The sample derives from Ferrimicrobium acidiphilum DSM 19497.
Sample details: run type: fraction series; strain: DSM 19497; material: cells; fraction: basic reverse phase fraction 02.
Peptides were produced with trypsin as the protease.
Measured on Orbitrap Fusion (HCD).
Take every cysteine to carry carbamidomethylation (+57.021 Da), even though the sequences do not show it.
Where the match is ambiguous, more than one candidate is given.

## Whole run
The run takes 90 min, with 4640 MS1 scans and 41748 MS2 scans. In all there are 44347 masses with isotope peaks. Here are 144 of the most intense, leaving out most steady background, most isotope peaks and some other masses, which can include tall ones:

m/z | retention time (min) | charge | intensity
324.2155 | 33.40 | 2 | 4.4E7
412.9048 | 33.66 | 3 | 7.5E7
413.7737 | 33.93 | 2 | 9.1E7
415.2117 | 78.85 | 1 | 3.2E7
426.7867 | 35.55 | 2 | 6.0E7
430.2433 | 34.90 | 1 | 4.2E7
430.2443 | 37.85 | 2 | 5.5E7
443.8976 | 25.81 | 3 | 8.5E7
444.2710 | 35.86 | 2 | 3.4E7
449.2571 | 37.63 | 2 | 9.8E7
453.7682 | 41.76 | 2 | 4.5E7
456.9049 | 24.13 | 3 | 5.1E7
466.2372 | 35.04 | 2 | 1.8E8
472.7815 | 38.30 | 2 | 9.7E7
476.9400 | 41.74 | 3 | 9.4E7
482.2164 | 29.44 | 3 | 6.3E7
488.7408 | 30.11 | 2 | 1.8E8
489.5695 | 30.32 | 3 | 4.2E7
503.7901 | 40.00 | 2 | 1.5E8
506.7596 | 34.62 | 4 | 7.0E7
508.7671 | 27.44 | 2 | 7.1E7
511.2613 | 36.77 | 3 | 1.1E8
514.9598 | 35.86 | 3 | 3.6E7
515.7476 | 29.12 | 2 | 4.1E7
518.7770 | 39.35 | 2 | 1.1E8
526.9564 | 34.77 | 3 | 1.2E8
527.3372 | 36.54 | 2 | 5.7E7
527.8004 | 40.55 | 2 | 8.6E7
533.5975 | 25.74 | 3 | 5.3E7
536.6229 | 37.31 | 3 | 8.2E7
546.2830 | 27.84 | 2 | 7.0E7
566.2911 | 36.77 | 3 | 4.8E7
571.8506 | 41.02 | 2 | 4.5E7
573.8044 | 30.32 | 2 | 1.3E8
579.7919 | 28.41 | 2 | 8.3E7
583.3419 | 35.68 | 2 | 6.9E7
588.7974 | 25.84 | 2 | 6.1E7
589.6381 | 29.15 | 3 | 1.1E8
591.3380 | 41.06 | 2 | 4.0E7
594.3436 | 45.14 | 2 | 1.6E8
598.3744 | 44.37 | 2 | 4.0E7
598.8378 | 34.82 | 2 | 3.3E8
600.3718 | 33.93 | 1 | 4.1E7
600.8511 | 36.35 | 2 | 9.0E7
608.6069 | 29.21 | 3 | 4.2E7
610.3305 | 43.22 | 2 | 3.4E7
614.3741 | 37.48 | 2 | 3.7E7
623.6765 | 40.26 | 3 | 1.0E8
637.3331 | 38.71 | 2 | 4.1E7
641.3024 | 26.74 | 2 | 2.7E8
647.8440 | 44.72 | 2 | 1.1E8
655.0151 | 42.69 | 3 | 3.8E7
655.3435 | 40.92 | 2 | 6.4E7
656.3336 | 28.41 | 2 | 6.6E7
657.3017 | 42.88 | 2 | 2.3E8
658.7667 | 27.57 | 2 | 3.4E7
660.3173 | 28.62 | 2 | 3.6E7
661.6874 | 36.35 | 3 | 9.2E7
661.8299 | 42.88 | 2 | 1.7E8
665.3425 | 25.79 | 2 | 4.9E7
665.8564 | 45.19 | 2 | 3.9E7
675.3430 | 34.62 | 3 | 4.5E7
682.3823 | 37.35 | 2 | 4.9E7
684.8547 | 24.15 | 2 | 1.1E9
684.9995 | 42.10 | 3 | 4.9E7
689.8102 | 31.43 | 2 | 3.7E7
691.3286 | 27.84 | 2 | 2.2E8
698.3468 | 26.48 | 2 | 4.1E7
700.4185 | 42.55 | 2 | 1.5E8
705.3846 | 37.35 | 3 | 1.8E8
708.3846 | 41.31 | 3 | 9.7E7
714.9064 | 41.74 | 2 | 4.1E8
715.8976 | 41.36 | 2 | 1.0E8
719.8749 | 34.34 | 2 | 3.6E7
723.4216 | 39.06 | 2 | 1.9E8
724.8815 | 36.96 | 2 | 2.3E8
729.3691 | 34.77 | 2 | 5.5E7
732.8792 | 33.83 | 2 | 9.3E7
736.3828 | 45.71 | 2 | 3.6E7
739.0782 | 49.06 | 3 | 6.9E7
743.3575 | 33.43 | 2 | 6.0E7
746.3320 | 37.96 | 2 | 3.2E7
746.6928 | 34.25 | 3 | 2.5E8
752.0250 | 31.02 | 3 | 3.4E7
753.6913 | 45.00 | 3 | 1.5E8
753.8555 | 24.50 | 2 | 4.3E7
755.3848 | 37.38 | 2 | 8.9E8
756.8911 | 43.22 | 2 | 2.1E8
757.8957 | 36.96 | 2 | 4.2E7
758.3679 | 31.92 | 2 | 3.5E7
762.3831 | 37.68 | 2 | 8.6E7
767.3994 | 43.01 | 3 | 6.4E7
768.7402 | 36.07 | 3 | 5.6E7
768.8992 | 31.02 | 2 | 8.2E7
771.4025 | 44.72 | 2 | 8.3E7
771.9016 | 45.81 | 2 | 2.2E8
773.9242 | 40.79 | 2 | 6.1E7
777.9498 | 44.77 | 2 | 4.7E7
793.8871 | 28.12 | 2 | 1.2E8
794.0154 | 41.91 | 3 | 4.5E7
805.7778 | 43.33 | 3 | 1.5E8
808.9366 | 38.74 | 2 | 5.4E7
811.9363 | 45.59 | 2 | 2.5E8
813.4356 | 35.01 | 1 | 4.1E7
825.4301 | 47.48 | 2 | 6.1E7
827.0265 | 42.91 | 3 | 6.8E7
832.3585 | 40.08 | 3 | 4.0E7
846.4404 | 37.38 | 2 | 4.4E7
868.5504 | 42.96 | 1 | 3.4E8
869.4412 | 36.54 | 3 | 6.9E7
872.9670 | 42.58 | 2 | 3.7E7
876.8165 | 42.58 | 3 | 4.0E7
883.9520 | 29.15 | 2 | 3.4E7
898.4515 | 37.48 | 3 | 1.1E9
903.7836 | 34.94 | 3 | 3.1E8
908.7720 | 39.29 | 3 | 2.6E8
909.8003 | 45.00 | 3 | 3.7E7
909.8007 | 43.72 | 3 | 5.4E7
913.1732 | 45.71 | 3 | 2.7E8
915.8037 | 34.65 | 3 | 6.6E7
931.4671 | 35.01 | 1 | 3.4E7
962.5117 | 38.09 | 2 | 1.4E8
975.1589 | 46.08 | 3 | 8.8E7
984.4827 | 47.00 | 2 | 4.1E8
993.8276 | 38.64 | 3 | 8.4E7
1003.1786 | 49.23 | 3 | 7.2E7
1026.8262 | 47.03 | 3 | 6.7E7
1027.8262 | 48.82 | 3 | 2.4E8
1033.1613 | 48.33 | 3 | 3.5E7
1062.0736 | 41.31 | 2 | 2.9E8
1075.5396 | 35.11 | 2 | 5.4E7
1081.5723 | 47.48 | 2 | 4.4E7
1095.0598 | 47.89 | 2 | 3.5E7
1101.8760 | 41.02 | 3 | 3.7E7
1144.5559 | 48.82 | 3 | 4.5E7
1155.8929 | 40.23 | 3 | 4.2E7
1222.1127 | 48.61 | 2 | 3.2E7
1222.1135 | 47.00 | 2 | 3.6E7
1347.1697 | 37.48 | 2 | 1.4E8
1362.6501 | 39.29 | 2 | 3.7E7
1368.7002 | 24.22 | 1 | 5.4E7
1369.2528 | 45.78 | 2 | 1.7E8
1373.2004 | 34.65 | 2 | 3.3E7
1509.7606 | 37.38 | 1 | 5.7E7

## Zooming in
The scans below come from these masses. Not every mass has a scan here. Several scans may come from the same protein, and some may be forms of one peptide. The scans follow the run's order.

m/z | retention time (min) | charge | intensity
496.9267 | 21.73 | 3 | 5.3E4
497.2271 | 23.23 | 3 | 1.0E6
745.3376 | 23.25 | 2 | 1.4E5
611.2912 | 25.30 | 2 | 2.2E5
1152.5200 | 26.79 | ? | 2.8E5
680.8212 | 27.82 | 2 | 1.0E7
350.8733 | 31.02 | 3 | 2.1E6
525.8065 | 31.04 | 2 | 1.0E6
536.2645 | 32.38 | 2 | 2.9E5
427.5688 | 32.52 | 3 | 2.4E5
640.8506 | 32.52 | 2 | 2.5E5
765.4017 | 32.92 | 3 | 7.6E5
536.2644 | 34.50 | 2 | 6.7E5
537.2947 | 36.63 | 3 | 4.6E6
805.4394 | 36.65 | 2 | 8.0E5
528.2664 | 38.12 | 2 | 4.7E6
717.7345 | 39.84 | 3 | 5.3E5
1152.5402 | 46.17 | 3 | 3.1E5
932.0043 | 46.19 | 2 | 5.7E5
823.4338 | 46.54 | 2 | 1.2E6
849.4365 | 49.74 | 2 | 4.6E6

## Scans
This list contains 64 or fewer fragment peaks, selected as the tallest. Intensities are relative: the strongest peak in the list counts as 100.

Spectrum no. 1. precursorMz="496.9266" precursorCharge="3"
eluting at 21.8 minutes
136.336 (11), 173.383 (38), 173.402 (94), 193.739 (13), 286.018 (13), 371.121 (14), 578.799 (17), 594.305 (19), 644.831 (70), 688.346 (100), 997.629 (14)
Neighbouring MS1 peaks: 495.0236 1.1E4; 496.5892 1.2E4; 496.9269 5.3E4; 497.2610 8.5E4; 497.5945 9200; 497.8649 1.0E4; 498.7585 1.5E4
Annotation:
ion	m/z
y10++	594.31
y11++	644.83
y12++	688.35
Peptide call: LSTNEGRVEQVEK (highly likely)

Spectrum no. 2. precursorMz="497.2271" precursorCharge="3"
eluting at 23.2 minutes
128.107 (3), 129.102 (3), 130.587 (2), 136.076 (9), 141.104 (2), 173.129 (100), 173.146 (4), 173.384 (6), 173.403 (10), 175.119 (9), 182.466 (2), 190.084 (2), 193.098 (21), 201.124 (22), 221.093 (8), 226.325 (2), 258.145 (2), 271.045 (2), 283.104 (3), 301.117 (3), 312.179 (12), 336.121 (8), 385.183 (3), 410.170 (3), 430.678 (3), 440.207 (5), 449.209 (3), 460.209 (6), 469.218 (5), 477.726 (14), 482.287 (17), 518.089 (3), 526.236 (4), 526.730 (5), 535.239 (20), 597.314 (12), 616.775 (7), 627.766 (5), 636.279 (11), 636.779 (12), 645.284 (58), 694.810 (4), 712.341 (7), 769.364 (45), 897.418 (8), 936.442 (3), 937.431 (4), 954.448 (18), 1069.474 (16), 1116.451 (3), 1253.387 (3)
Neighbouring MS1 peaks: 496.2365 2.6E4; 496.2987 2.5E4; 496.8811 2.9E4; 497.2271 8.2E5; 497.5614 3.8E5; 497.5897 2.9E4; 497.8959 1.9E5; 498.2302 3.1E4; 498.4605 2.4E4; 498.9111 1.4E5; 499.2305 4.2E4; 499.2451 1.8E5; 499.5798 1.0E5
Annotation:
ion	m/z
y1	175.12
y2	312.18
y4	482.29
y5	597.31
y6	712.34
y7	769.36
y7++	385.18
y8	897.42
y8++	449.21
y9	954.45
y9++	477.73
y10	1069.47
y10++	535.24
y11++	616.78
y12++	645.28
y13++	694.81
b2	201.12
b3	258.15
y8-H2O++	440.21
y9-H2O	936.44
y9-NH3	937.43
y9-NH3++	469.22
y10-H2O++	526.24
y10-NH3++	526.73
y12-H2O++	636.28
y12-NH3++	636.78
a2	173.13
int(GY-CO)	193.10
int(GY)	221.09
int(DGQ)	301.12
int(GYD)	336.12
immonium Y	136.08
Peptide call: TVGYDGQGDDGIHR (almost certain)

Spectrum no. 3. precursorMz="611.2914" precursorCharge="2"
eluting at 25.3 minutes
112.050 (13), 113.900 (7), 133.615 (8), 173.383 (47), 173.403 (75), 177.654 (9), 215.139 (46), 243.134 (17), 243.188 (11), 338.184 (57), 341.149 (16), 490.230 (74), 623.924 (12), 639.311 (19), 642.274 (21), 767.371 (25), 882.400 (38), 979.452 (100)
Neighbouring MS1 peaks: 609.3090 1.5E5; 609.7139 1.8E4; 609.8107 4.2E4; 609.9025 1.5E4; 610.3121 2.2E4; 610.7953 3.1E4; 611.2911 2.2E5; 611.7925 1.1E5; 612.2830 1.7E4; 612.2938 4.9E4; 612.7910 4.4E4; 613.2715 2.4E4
Annotation:
ion	m/z
y2	338.18
y5	639.31
y6	767.37
y7	882.40
y8	979.45
y8++	490.23
b2	243.13
a2	215.14
int(PDQ)	341.15
int(PDQSVD)	642.27
Peptide call: IEPDQSVDYR (almost certain)

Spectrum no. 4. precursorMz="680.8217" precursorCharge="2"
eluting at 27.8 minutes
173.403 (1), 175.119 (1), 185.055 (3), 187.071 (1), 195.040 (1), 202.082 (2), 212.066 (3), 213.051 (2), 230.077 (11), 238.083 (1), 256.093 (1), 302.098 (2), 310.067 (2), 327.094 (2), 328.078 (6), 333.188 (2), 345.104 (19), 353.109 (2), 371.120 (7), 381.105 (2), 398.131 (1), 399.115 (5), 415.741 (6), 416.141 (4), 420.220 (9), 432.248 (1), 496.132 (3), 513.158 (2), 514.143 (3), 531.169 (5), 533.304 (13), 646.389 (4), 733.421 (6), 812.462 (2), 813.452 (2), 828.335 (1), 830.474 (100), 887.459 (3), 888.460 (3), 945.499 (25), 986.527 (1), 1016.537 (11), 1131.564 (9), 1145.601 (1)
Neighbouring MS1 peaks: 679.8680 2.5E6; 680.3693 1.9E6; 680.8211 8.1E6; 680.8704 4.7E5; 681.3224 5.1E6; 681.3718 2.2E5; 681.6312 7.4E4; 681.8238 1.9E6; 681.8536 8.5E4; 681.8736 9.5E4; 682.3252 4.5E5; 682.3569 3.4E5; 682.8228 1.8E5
Annotation:
ion	m/z
y1	175.12
y3	333.19
y4	420.22
y5	533.30
y6	646.39
y7	733.42
y8	830.47
y8++	415.74
y9	945.50
y10	1016.54
y11	1131.56
b2	230.08
b3	345.10
b4	416.14
b5	531.17
b8	828.34
y8-H2O	812.46
y8-NH3	813.45
b2-H2O	212.07
b2-NH3	213.05
b3-H2O	327.09
b3-NH3	328.08
b4-H2O	398.13
b4-NH3	399.12
b5-H2O	513.16
b5-NH3	514.14
a2	202.08
int(DA)	187.07
int(DAD)	302.10
Peptide call: DNDADPSIISGTR (almost certain)

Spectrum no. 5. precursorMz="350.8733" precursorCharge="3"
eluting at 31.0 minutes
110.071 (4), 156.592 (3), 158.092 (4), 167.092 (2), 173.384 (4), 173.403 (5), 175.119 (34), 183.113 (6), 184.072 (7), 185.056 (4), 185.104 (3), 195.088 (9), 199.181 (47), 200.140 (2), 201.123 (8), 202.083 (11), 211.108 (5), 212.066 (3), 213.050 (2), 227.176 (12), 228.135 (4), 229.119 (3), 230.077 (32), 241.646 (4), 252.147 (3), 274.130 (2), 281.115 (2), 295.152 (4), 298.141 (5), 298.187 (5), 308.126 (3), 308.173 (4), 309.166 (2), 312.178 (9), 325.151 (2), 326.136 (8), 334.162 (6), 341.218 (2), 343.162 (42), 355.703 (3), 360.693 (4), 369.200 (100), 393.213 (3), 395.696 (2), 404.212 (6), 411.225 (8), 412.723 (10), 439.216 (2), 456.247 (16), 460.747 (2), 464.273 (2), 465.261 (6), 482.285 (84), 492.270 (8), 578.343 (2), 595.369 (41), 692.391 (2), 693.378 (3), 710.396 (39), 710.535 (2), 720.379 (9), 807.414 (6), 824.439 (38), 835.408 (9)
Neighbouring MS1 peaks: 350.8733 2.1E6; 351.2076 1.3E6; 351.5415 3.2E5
Annotation:
ion	m/z
y1	175.12
y2	312.18
y2++	156.59
y3	369.20
y3++	185.10
y4	482.29
y4++	241.65
y5	595.37
y5++	298.19
y6	710.40
y6++	355.70
y7	824.44
y7++	412.72
b2	227.18
b3	341.22
b4	456.25
y1-NH3	158.09
y2-NH3	295.15
y4-H2O	464.27
y4-NH3	465.26
y5-NH3	578.34
y6-H2O	692.39
y7-NH3	807.41
y7-NH3++	404.21
y8-NH3++	460.75
b4-NH3	439.22
a2	199.18
int(GH-CO)	167.09
int(GH)	195.09
int(IN-CO)	200.14
int(DL-CO)	201.12
int(ND-CO)	202.08
int(IN)	228.14
int(DL)	229.12
int(ND)	230.08
int(LGH)	308.17
int(IND)	343.16
immonium H	110.07
Peptide call: IINDLLGHR (almost certain)

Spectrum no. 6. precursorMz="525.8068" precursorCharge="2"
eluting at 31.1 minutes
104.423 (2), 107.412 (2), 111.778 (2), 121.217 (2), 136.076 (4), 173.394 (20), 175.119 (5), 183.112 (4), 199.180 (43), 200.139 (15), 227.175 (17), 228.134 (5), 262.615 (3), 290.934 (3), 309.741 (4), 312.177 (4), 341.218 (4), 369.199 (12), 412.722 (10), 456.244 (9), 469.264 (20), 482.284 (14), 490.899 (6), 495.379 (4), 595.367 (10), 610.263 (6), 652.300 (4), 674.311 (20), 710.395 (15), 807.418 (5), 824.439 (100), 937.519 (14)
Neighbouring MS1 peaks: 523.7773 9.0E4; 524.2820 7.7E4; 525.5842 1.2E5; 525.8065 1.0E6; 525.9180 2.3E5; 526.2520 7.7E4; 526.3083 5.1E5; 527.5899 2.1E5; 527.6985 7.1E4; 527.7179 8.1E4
The same neutral mass as scan 5, in a different charge state and at about the same time. The peaks in common include scan 5's y1, y2, y3, y4, y5, y6, y7 and y7++.
Annotation:
ion	m/z
y1	175.12
y2	312.18
y3	369.20
y4	482.28
y5	595.37
y6	710.40
y7	824.44
y7++	412.72
y8	937.52
y8++	469.26
b2	227.18
b3	341.22
b4	456.24
a2	199.18
int(IN-CO)	200.14
int(IN)	228.13
Peptide call: IINDLLGHR (almost certain)

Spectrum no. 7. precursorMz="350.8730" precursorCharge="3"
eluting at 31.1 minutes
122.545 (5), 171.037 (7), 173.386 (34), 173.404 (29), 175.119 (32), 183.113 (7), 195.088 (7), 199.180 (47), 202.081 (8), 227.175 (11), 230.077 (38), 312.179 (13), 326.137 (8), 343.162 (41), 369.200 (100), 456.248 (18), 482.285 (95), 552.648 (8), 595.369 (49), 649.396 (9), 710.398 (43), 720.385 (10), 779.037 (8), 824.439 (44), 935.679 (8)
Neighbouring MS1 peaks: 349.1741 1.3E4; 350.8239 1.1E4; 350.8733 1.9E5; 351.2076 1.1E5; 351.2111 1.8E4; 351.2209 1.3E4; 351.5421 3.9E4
Same precursor as scan 5 and at about the same time. The peaks in common include scan 5's b4, y1, y2, y3, y4, y5, y6 and y7.
Annotation:
ion	m/z
y1	175.12
y2	312.18
y3	369.20
y4	482.29
y5	595.37
y6	710.40
y7	824.44
b2	227.18
b4	456.25
a2	199.18
int(GH)	195.09
int(ND-CO)	202.08
int(ND)	230.08
int(IND)	343.16
Peptide call: IINDLLGHR (almost certain)

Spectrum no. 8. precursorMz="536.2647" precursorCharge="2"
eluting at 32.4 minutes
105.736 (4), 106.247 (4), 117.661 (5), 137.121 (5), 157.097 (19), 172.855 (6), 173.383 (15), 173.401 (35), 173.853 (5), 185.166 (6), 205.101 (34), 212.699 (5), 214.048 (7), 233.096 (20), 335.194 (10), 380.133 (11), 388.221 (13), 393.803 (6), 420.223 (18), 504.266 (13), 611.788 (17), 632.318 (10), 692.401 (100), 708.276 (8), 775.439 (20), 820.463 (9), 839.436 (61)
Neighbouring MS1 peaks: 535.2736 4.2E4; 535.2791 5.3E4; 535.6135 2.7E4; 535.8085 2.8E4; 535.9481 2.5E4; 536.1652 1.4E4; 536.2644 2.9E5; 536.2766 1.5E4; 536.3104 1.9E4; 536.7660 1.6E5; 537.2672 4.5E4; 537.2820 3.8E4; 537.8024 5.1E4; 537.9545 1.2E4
Annotation:
ion	m/z
y3	335.19
y6	692.40
y7	839.44
y7++	420.22
b2	233.10
b3	380.13
y7-CH4SO	775.44
y7-CH4SO++	388.22
a2	205.10
p-CH4SO++	504.27
Peptide call: TMM[Oxidation]PFLSTK (highly likely)

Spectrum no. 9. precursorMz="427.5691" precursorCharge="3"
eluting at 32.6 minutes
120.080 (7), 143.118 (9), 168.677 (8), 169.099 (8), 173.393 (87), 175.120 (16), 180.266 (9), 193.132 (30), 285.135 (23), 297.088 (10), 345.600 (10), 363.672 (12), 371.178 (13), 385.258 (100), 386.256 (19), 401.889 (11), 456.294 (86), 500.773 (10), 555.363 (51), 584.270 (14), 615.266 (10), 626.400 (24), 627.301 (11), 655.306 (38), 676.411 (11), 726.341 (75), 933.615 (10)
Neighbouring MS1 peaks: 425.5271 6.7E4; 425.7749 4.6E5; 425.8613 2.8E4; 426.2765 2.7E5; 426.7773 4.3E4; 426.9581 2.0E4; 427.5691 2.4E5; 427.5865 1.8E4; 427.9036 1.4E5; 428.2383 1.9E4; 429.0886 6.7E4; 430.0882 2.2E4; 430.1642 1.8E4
Annotation:
ion	m/z
y1	175.12
y3	385.26
y3++	193.13
y4	456.29
y5	555.36
y6	626.40
b2	285.14
b5	584.27
b6	655.31
b7	726.34
b7++	363.67
int(PA)	169.10
int(PAMA)	371.18
immonium F	120.08
Peptide call: FHPAMAAVAPIR (almost certain)

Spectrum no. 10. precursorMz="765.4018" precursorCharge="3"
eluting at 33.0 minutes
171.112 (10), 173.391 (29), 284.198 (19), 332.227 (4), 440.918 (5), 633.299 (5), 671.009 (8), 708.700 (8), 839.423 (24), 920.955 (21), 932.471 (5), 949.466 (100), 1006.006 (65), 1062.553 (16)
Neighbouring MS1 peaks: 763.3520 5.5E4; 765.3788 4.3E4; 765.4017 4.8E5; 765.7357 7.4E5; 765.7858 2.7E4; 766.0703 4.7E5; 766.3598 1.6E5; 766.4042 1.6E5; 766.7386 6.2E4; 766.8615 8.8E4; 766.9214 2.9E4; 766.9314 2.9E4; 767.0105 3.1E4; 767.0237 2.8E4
Annotation:
ion	m/z
y17++	839.42
y18++	920.96
y19++	949.47
y20++	1006.01
y20+++	671.01
y21++	1062.55
y21+++	708.70
b2	171.11
b3	284.20
Peptide call: VAIIGYGSQGHAHALNLSDSGVK (about even)

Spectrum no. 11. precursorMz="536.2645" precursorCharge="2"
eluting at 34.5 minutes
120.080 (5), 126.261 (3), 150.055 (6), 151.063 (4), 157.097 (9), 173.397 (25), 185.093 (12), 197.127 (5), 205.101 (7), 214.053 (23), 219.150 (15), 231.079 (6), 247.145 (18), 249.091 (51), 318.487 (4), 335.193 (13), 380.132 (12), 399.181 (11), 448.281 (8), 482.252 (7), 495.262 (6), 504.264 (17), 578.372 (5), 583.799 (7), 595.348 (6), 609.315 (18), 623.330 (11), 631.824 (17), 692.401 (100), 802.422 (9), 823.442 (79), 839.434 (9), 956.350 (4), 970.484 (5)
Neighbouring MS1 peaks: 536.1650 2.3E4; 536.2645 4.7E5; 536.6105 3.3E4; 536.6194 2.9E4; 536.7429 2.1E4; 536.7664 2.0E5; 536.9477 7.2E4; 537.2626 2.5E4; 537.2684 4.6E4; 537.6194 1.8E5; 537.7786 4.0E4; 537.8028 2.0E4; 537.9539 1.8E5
The same precursor as scan 8, but 2 min later. A modification may sit on another residue here, which would move the fragments between the two sites. Recurring here: that scan's b3, y3 and y6.
Annotation:
ion	m/z
y3	335.19
y4	448.28
y5	595.35
y6	692.40
y7	823.44
y8	970.48
b2	249.09
b3	380.13
b2-CH4SO	185.09
b2-H2O	231.08
p-CH4SO++	504.26
immonium F	120.08
Peptide call: TM[Oxidation]MPFLSTK (almost certain)

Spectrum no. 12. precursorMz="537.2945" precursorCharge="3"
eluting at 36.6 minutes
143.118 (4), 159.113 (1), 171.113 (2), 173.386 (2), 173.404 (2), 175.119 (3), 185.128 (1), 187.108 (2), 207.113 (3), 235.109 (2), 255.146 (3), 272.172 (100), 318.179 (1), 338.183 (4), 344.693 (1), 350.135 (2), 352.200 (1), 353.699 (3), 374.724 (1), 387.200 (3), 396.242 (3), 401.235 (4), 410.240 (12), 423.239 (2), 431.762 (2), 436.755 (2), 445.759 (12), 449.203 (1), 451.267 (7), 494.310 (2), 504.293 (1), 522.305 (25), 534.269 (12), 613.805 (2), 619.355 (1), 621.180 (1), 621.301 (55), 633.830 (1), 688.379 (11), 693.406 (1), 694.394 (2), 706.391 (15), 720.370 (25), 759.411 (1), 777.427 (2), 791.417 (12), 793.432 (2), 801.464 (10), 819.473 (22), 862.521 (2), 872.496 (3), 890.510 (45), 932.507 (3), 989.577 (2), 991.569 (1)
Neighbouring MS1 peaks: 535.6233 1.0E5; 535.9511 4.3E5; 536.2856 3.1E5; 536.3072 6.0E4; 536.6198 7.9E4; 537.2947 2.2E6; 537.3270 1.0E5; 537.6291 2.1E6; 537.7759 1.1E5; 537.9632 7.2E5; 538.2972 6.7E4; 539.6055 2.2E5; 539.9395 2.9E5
Annotation:
ion	m/z
y1	175.12
y2	272.17
y3	387.20
y4	534.27
y5	621.30
y6	720.37
b3	338.18
b4	451.27
b5	522.31
b6	619.36
b7	706.39
b7++	353.70
b8	819.47
b8++	410.24
b9	890.51
b9++	445.76
b10	989.58
y2-NH3	255.15
b5-H2O	504.29
b7-H2O	688.38
b7-H2O++	344.69
b8-H2O	801.46
b8-H2O++	401.24
b9-H2O	872.50
b9-H2O++	436.76
a5	494.31
a9	862.52
int(AV-CO)	143.12
int(VS-CO)	159.11
int(AV)	171.11
int(LA)	185.13
int(VS)	187.11
int(SF-CO)	207.11
int(SF)	235.11
int(SFD)	350.14
int(THL)	352.20
int(THLA)	423.24
int(VSFD)	449.20
Peptide call: VTHLAPSLAVSFDPR (almost certain)

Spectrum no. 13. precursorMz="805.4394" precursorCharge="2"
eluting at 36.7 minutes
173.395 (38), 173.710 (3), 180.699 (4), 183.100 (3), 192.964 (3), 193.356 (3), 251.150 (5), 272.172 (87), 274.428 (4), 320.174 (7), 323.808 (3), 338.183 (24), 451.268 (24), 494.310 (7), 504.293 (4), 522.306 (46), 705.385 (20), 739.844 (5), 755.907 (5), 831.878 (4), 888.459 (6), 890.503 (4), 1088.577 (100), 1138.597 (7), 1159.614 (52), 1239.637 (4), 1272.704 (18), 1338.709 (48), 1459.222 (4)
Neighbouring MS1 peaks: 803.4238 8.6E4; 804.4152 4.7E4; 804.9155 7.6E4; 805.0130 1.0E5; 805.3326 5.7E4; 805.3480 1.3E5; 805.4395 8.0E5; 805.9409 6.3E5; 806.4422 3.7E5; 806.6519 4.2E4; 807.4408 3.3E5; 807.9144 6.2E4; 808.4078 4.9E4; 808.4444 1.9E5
The same neutral mass as scan 12, at another charge and at about the same time. Recurring here: scan 12's b3, b4, b5 and y2.
Annotation:
ion	m/z
y2	272.17
y10	1088.58
y11	1159.61
y12	1272.70
y13++	705.39
y14++	755.91
b3	338.18
b4	451.27
b5	522.31
b13	1338.71
b3-H2O	320.17
b5-H2O	504.29
a5	494.31
int(HL)	251.15
Peptide call: VTHLAPSLAVSFDPR (almost certain)

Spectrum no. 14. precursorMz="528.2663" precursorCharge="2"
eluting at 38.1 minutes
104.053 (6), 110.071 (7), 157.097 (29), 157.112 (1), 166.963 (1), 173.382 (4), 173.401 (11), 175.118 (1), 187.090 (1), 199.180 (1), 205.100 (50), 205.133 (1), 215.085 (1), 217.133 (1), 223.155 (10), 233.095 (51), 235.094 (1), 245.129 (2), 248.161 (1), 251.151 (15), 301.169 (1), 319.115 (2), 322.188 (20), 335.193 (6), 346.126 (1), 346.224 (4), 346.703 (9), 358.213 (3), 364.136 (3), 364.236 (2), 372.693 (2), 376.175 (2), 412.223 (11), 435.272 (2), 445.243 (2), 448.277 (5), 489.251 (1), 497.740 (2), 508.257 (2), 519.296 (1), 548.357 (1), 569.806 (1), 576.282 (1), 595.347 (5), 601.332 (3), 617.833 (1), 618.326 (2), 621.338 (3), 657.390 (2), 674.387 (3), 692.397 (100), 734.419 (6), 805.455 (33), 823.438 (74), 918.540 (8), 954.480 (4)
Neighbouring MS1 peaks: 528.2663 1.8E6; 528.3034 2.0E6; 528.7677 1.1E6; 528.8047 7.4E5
Relative to scan 11, this peptide measures about 16.00 Da lighter. Shared peaks include that scan's y3, y4, y5, y6 and y7. Shifted by that mass: that scan's b2 to 233.10, b3 to 364.14, y8 to 954.48.
Annotation:
ion	m/z
y2	248.16
y3	335.19
y4	448.28
y5	595.35
y6	692.40
y6++	346.70
y7	823.44
y7++	412.22
y8	954.48
b2	233.10
b3	364.14
y6-H2O	674.39
b2-H2O	215.09
b3-H2O	346.13
a2	205.10
int(PF-CO)	217.13
int(PF)	245.13
int(PFL)	358.21
int(PFLS)	445.24
int(MPFL)	489.25
immonium M	104.05
Peptide call: TMMPFLSTK (almost certain)
Likely interfering peptide: HLLALADFR [z=2] - y1 175.12, b2 251.15, y2 322.19, b3 364.24, b4 435.27, b5 548.36, y5 621.34, b7 734.42, y7 805.46, y8 918.54

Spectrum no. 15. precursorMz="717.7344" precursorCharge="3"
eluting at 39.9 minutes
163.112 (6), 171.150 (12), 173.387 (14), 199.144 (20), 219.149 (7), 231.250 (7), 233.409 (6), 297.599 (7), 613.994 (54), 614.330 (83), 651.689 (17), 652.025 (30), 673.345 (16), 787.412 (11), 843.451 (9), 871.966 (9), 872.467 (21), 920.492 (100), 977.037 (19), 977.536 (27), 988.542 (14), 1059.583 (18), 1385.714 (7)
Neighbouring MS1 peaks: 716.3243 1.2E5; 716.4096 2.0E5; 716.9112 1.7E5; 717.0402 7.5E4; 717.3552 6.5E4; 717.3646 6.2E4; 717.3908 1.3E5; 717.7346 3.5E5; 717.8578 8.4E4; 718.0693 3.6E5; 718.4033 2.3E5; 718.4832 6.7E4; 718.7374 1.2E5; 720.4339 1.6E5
Annotation:
ion	m/z
y12++	673.35
y15++	843.45
y16++	871.97
y17++	920.49
y17+++	613.99
y18++	977.04
y18+++	651.69
b2	199.14
a2	171.15
y17+++ isotope	614.33
y18+++ isotope	652.03
y18++ isotope	977.54
Peptide call: VVLPGLNIGNQGSLDETLRR (highly likely)

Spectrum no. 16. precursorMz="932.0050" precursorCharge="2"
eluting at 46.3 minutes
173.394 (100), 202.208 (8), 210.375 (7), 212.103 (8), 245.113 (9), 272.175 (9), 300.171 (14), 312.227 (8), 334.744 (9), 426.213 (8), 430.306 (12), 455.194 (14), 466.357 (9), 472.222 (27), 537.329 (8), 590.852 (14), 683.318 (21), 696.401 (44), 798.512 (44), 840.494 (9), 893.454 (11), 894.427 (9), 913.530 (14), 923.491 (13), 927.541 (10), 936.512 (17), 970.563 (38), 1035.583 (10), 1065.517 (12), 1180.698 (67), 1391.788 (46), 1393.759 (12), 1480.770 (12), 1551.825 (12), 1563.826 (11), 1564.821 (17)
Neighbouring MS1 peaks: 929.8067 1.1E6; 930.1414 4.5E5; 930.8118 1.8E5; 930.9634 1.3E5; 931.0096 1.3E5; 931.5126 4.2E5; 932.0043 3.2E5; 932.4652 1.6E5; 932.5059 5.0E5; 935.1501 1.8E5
Annotation:
ion	m/z
y4	430.31
y8	798.51
y9	913.53
y10	970.56
y12	1180.70
y12++	590.85
y14	1391.79
y14++	696.40
y16	1563.83
b2	300.17
b4	472.22
b6	683.32
b8	893.45
b10	1065.52
a2	272.18
p-NH3++	923.49
int(PN)	212.10
y16 isotope	1564.82
Peptide call: WLGDPNPLGDPSAIVALK (highly likely)

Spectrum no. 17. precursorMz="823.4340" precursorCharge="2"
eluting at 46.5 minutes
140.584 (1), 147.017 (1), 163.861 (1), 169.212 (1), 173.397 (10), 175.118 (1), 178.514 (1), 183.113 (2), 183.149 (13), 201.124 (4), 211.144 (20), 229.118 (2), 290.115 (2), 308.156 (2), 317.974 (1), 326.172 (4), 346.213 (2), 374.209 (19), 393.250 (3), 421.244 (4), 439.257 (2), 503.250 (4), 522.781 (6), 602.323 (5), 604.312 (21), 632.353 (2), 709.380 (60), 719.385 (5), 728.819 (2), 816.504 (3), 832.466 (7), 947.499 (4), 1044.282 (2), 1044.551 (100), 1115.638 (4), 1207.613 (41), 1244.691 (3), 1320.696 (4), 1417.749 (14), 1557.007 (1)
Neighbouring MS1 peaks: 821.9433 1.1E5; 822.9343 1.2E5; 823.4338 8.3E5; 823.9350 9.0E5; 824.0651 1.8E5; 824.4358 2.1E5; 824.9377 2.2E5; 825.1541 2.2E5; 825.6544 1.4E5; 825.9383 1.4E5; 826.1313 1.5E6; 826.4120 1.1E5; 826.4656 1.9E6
Annotation:
ion	m/z
y1	175.12
y5	632.35
y6	719.39
y7	832.47
y8	947.50
y9	1044.55
y9++	522.78
y10	1207.61
y10++	604.31
y11	1320.70
y12	1417.75
y12++	709.38
b2	229.12
b3	326.17
b4	439.26
b5	602.32
b4-H2O	421.24
a2	201.12
int(PI-CO)	183.15
int(PI)	211.14
int(PIY)	374.21
Peptide call: EVPIYPDLSAWSLR (almost certain)

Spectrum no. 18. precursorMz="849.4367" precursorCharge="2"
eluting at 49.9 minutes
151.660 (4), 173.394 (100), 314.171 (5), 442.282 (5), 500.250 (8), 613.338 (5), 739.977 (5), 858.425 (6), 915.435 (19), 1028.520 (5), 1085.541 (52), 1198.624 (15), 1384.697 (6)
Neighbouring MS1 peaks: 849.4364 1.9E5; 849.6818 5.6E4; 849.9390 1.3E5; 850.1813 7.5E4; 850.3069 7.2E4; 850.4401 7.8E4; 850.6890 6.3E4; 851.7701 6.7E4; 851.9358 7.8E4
Annotation:
ion	m/z
y4	442.28
y7	858.43
y8	915.44
y9	1028.52
y10	1085.54
y11	1198.62
y12	1384.70
b3	314.17
b4	500.25
b5	613.34
Peptide call: AIEWLGLGWDDGPIR (almost certain)

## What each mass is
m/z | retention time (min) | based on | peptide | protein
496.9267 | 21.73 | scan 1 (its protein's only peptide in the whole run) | LSTNEGRVEQVEK | bbsF1 (rests on one peptide)
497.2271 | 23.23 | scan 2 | TVGYDGQGDDGIHR | ribE
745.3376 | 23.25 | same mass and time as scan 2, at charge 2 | TVGYDGQGDDGIHR | ribE
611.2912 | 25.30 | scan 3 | IEPDQSVDYR | gmr5
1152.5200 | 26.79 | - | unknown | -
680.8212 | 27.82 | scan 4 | DNDADPSIISGTR | ilvC
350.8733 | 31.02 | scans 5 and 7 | IINDLLGHR | gmr5
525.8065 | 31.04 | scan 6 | IINDLLGHR | gmr5
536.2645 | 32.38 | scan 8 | TMM[Oxidation]PFLSTK | ilvC
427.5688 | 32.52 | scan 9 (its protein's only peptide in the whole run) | FHPAMAAVAPIR | trpD (rests on one peptide)
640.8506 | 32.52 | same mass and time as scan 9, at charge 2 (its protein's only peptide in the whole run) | FHPAMAAVAPIR | trpD (rests on one peptide)
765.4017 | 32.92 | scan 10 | VAIIGYGSQGHAHALNLSDSGVK (uncertain) | ilvC, if the peptide is right
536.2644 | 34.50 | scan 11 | TM[Oxidation]MPFLSTK | ilvC
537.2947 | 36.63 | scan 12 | VTHLAPSLAVSFDPR | ribE
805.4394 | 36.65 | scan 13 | VTHLAPSLAVSFDPR | ribE
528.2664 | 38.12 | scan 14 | TMMPFLSTK | ilvC
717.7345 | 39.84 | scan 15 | VVLPGLNIGNQGSLDETLRR | yccS2
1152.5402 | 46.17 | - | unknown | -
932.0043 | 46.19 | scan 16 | WLGDPNPLGDPSAIVALK | yccS2
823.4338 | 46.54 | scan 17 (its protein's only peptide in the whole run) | EVPIYPDLSAWSLR | yedY2 (rests on one peptide)
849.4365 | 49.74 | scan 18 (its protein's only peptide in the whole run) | AIEWLGLGWDDGPIR | gltX (rests on one peptide)

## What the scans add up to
- Scans 2, 12 and 13: 2 peptides of Riboflavin synthase (ribE, A0A0D8FTR9). These scans cover residues 9-22 and 105-119 of its 195 residues.
- Scans 3, 5, 6 and 7: 2 peptides of Cyclic di-GMP phosphodiesterase Gmr (gmr5, A0A0D8FU03). These scans cover residues 347-356 and 416-424 of its 769 residues.
- Scans 4, 8, 11 and 14: 2 peptides of Ketol-acid reductoisomerase (NADP(+)) (ilvC, A0A0D8FW30). These scans cover residues 7-19 and 323-331 of its 340 residues. Scan 10 may belong here too.
- Scans 15 and 16: 2 peptides of Inner membrane protein YccS (yccS2, A0A0D8FUN3). These scans cover residues 210-227 and 342-361 of its 704 residues.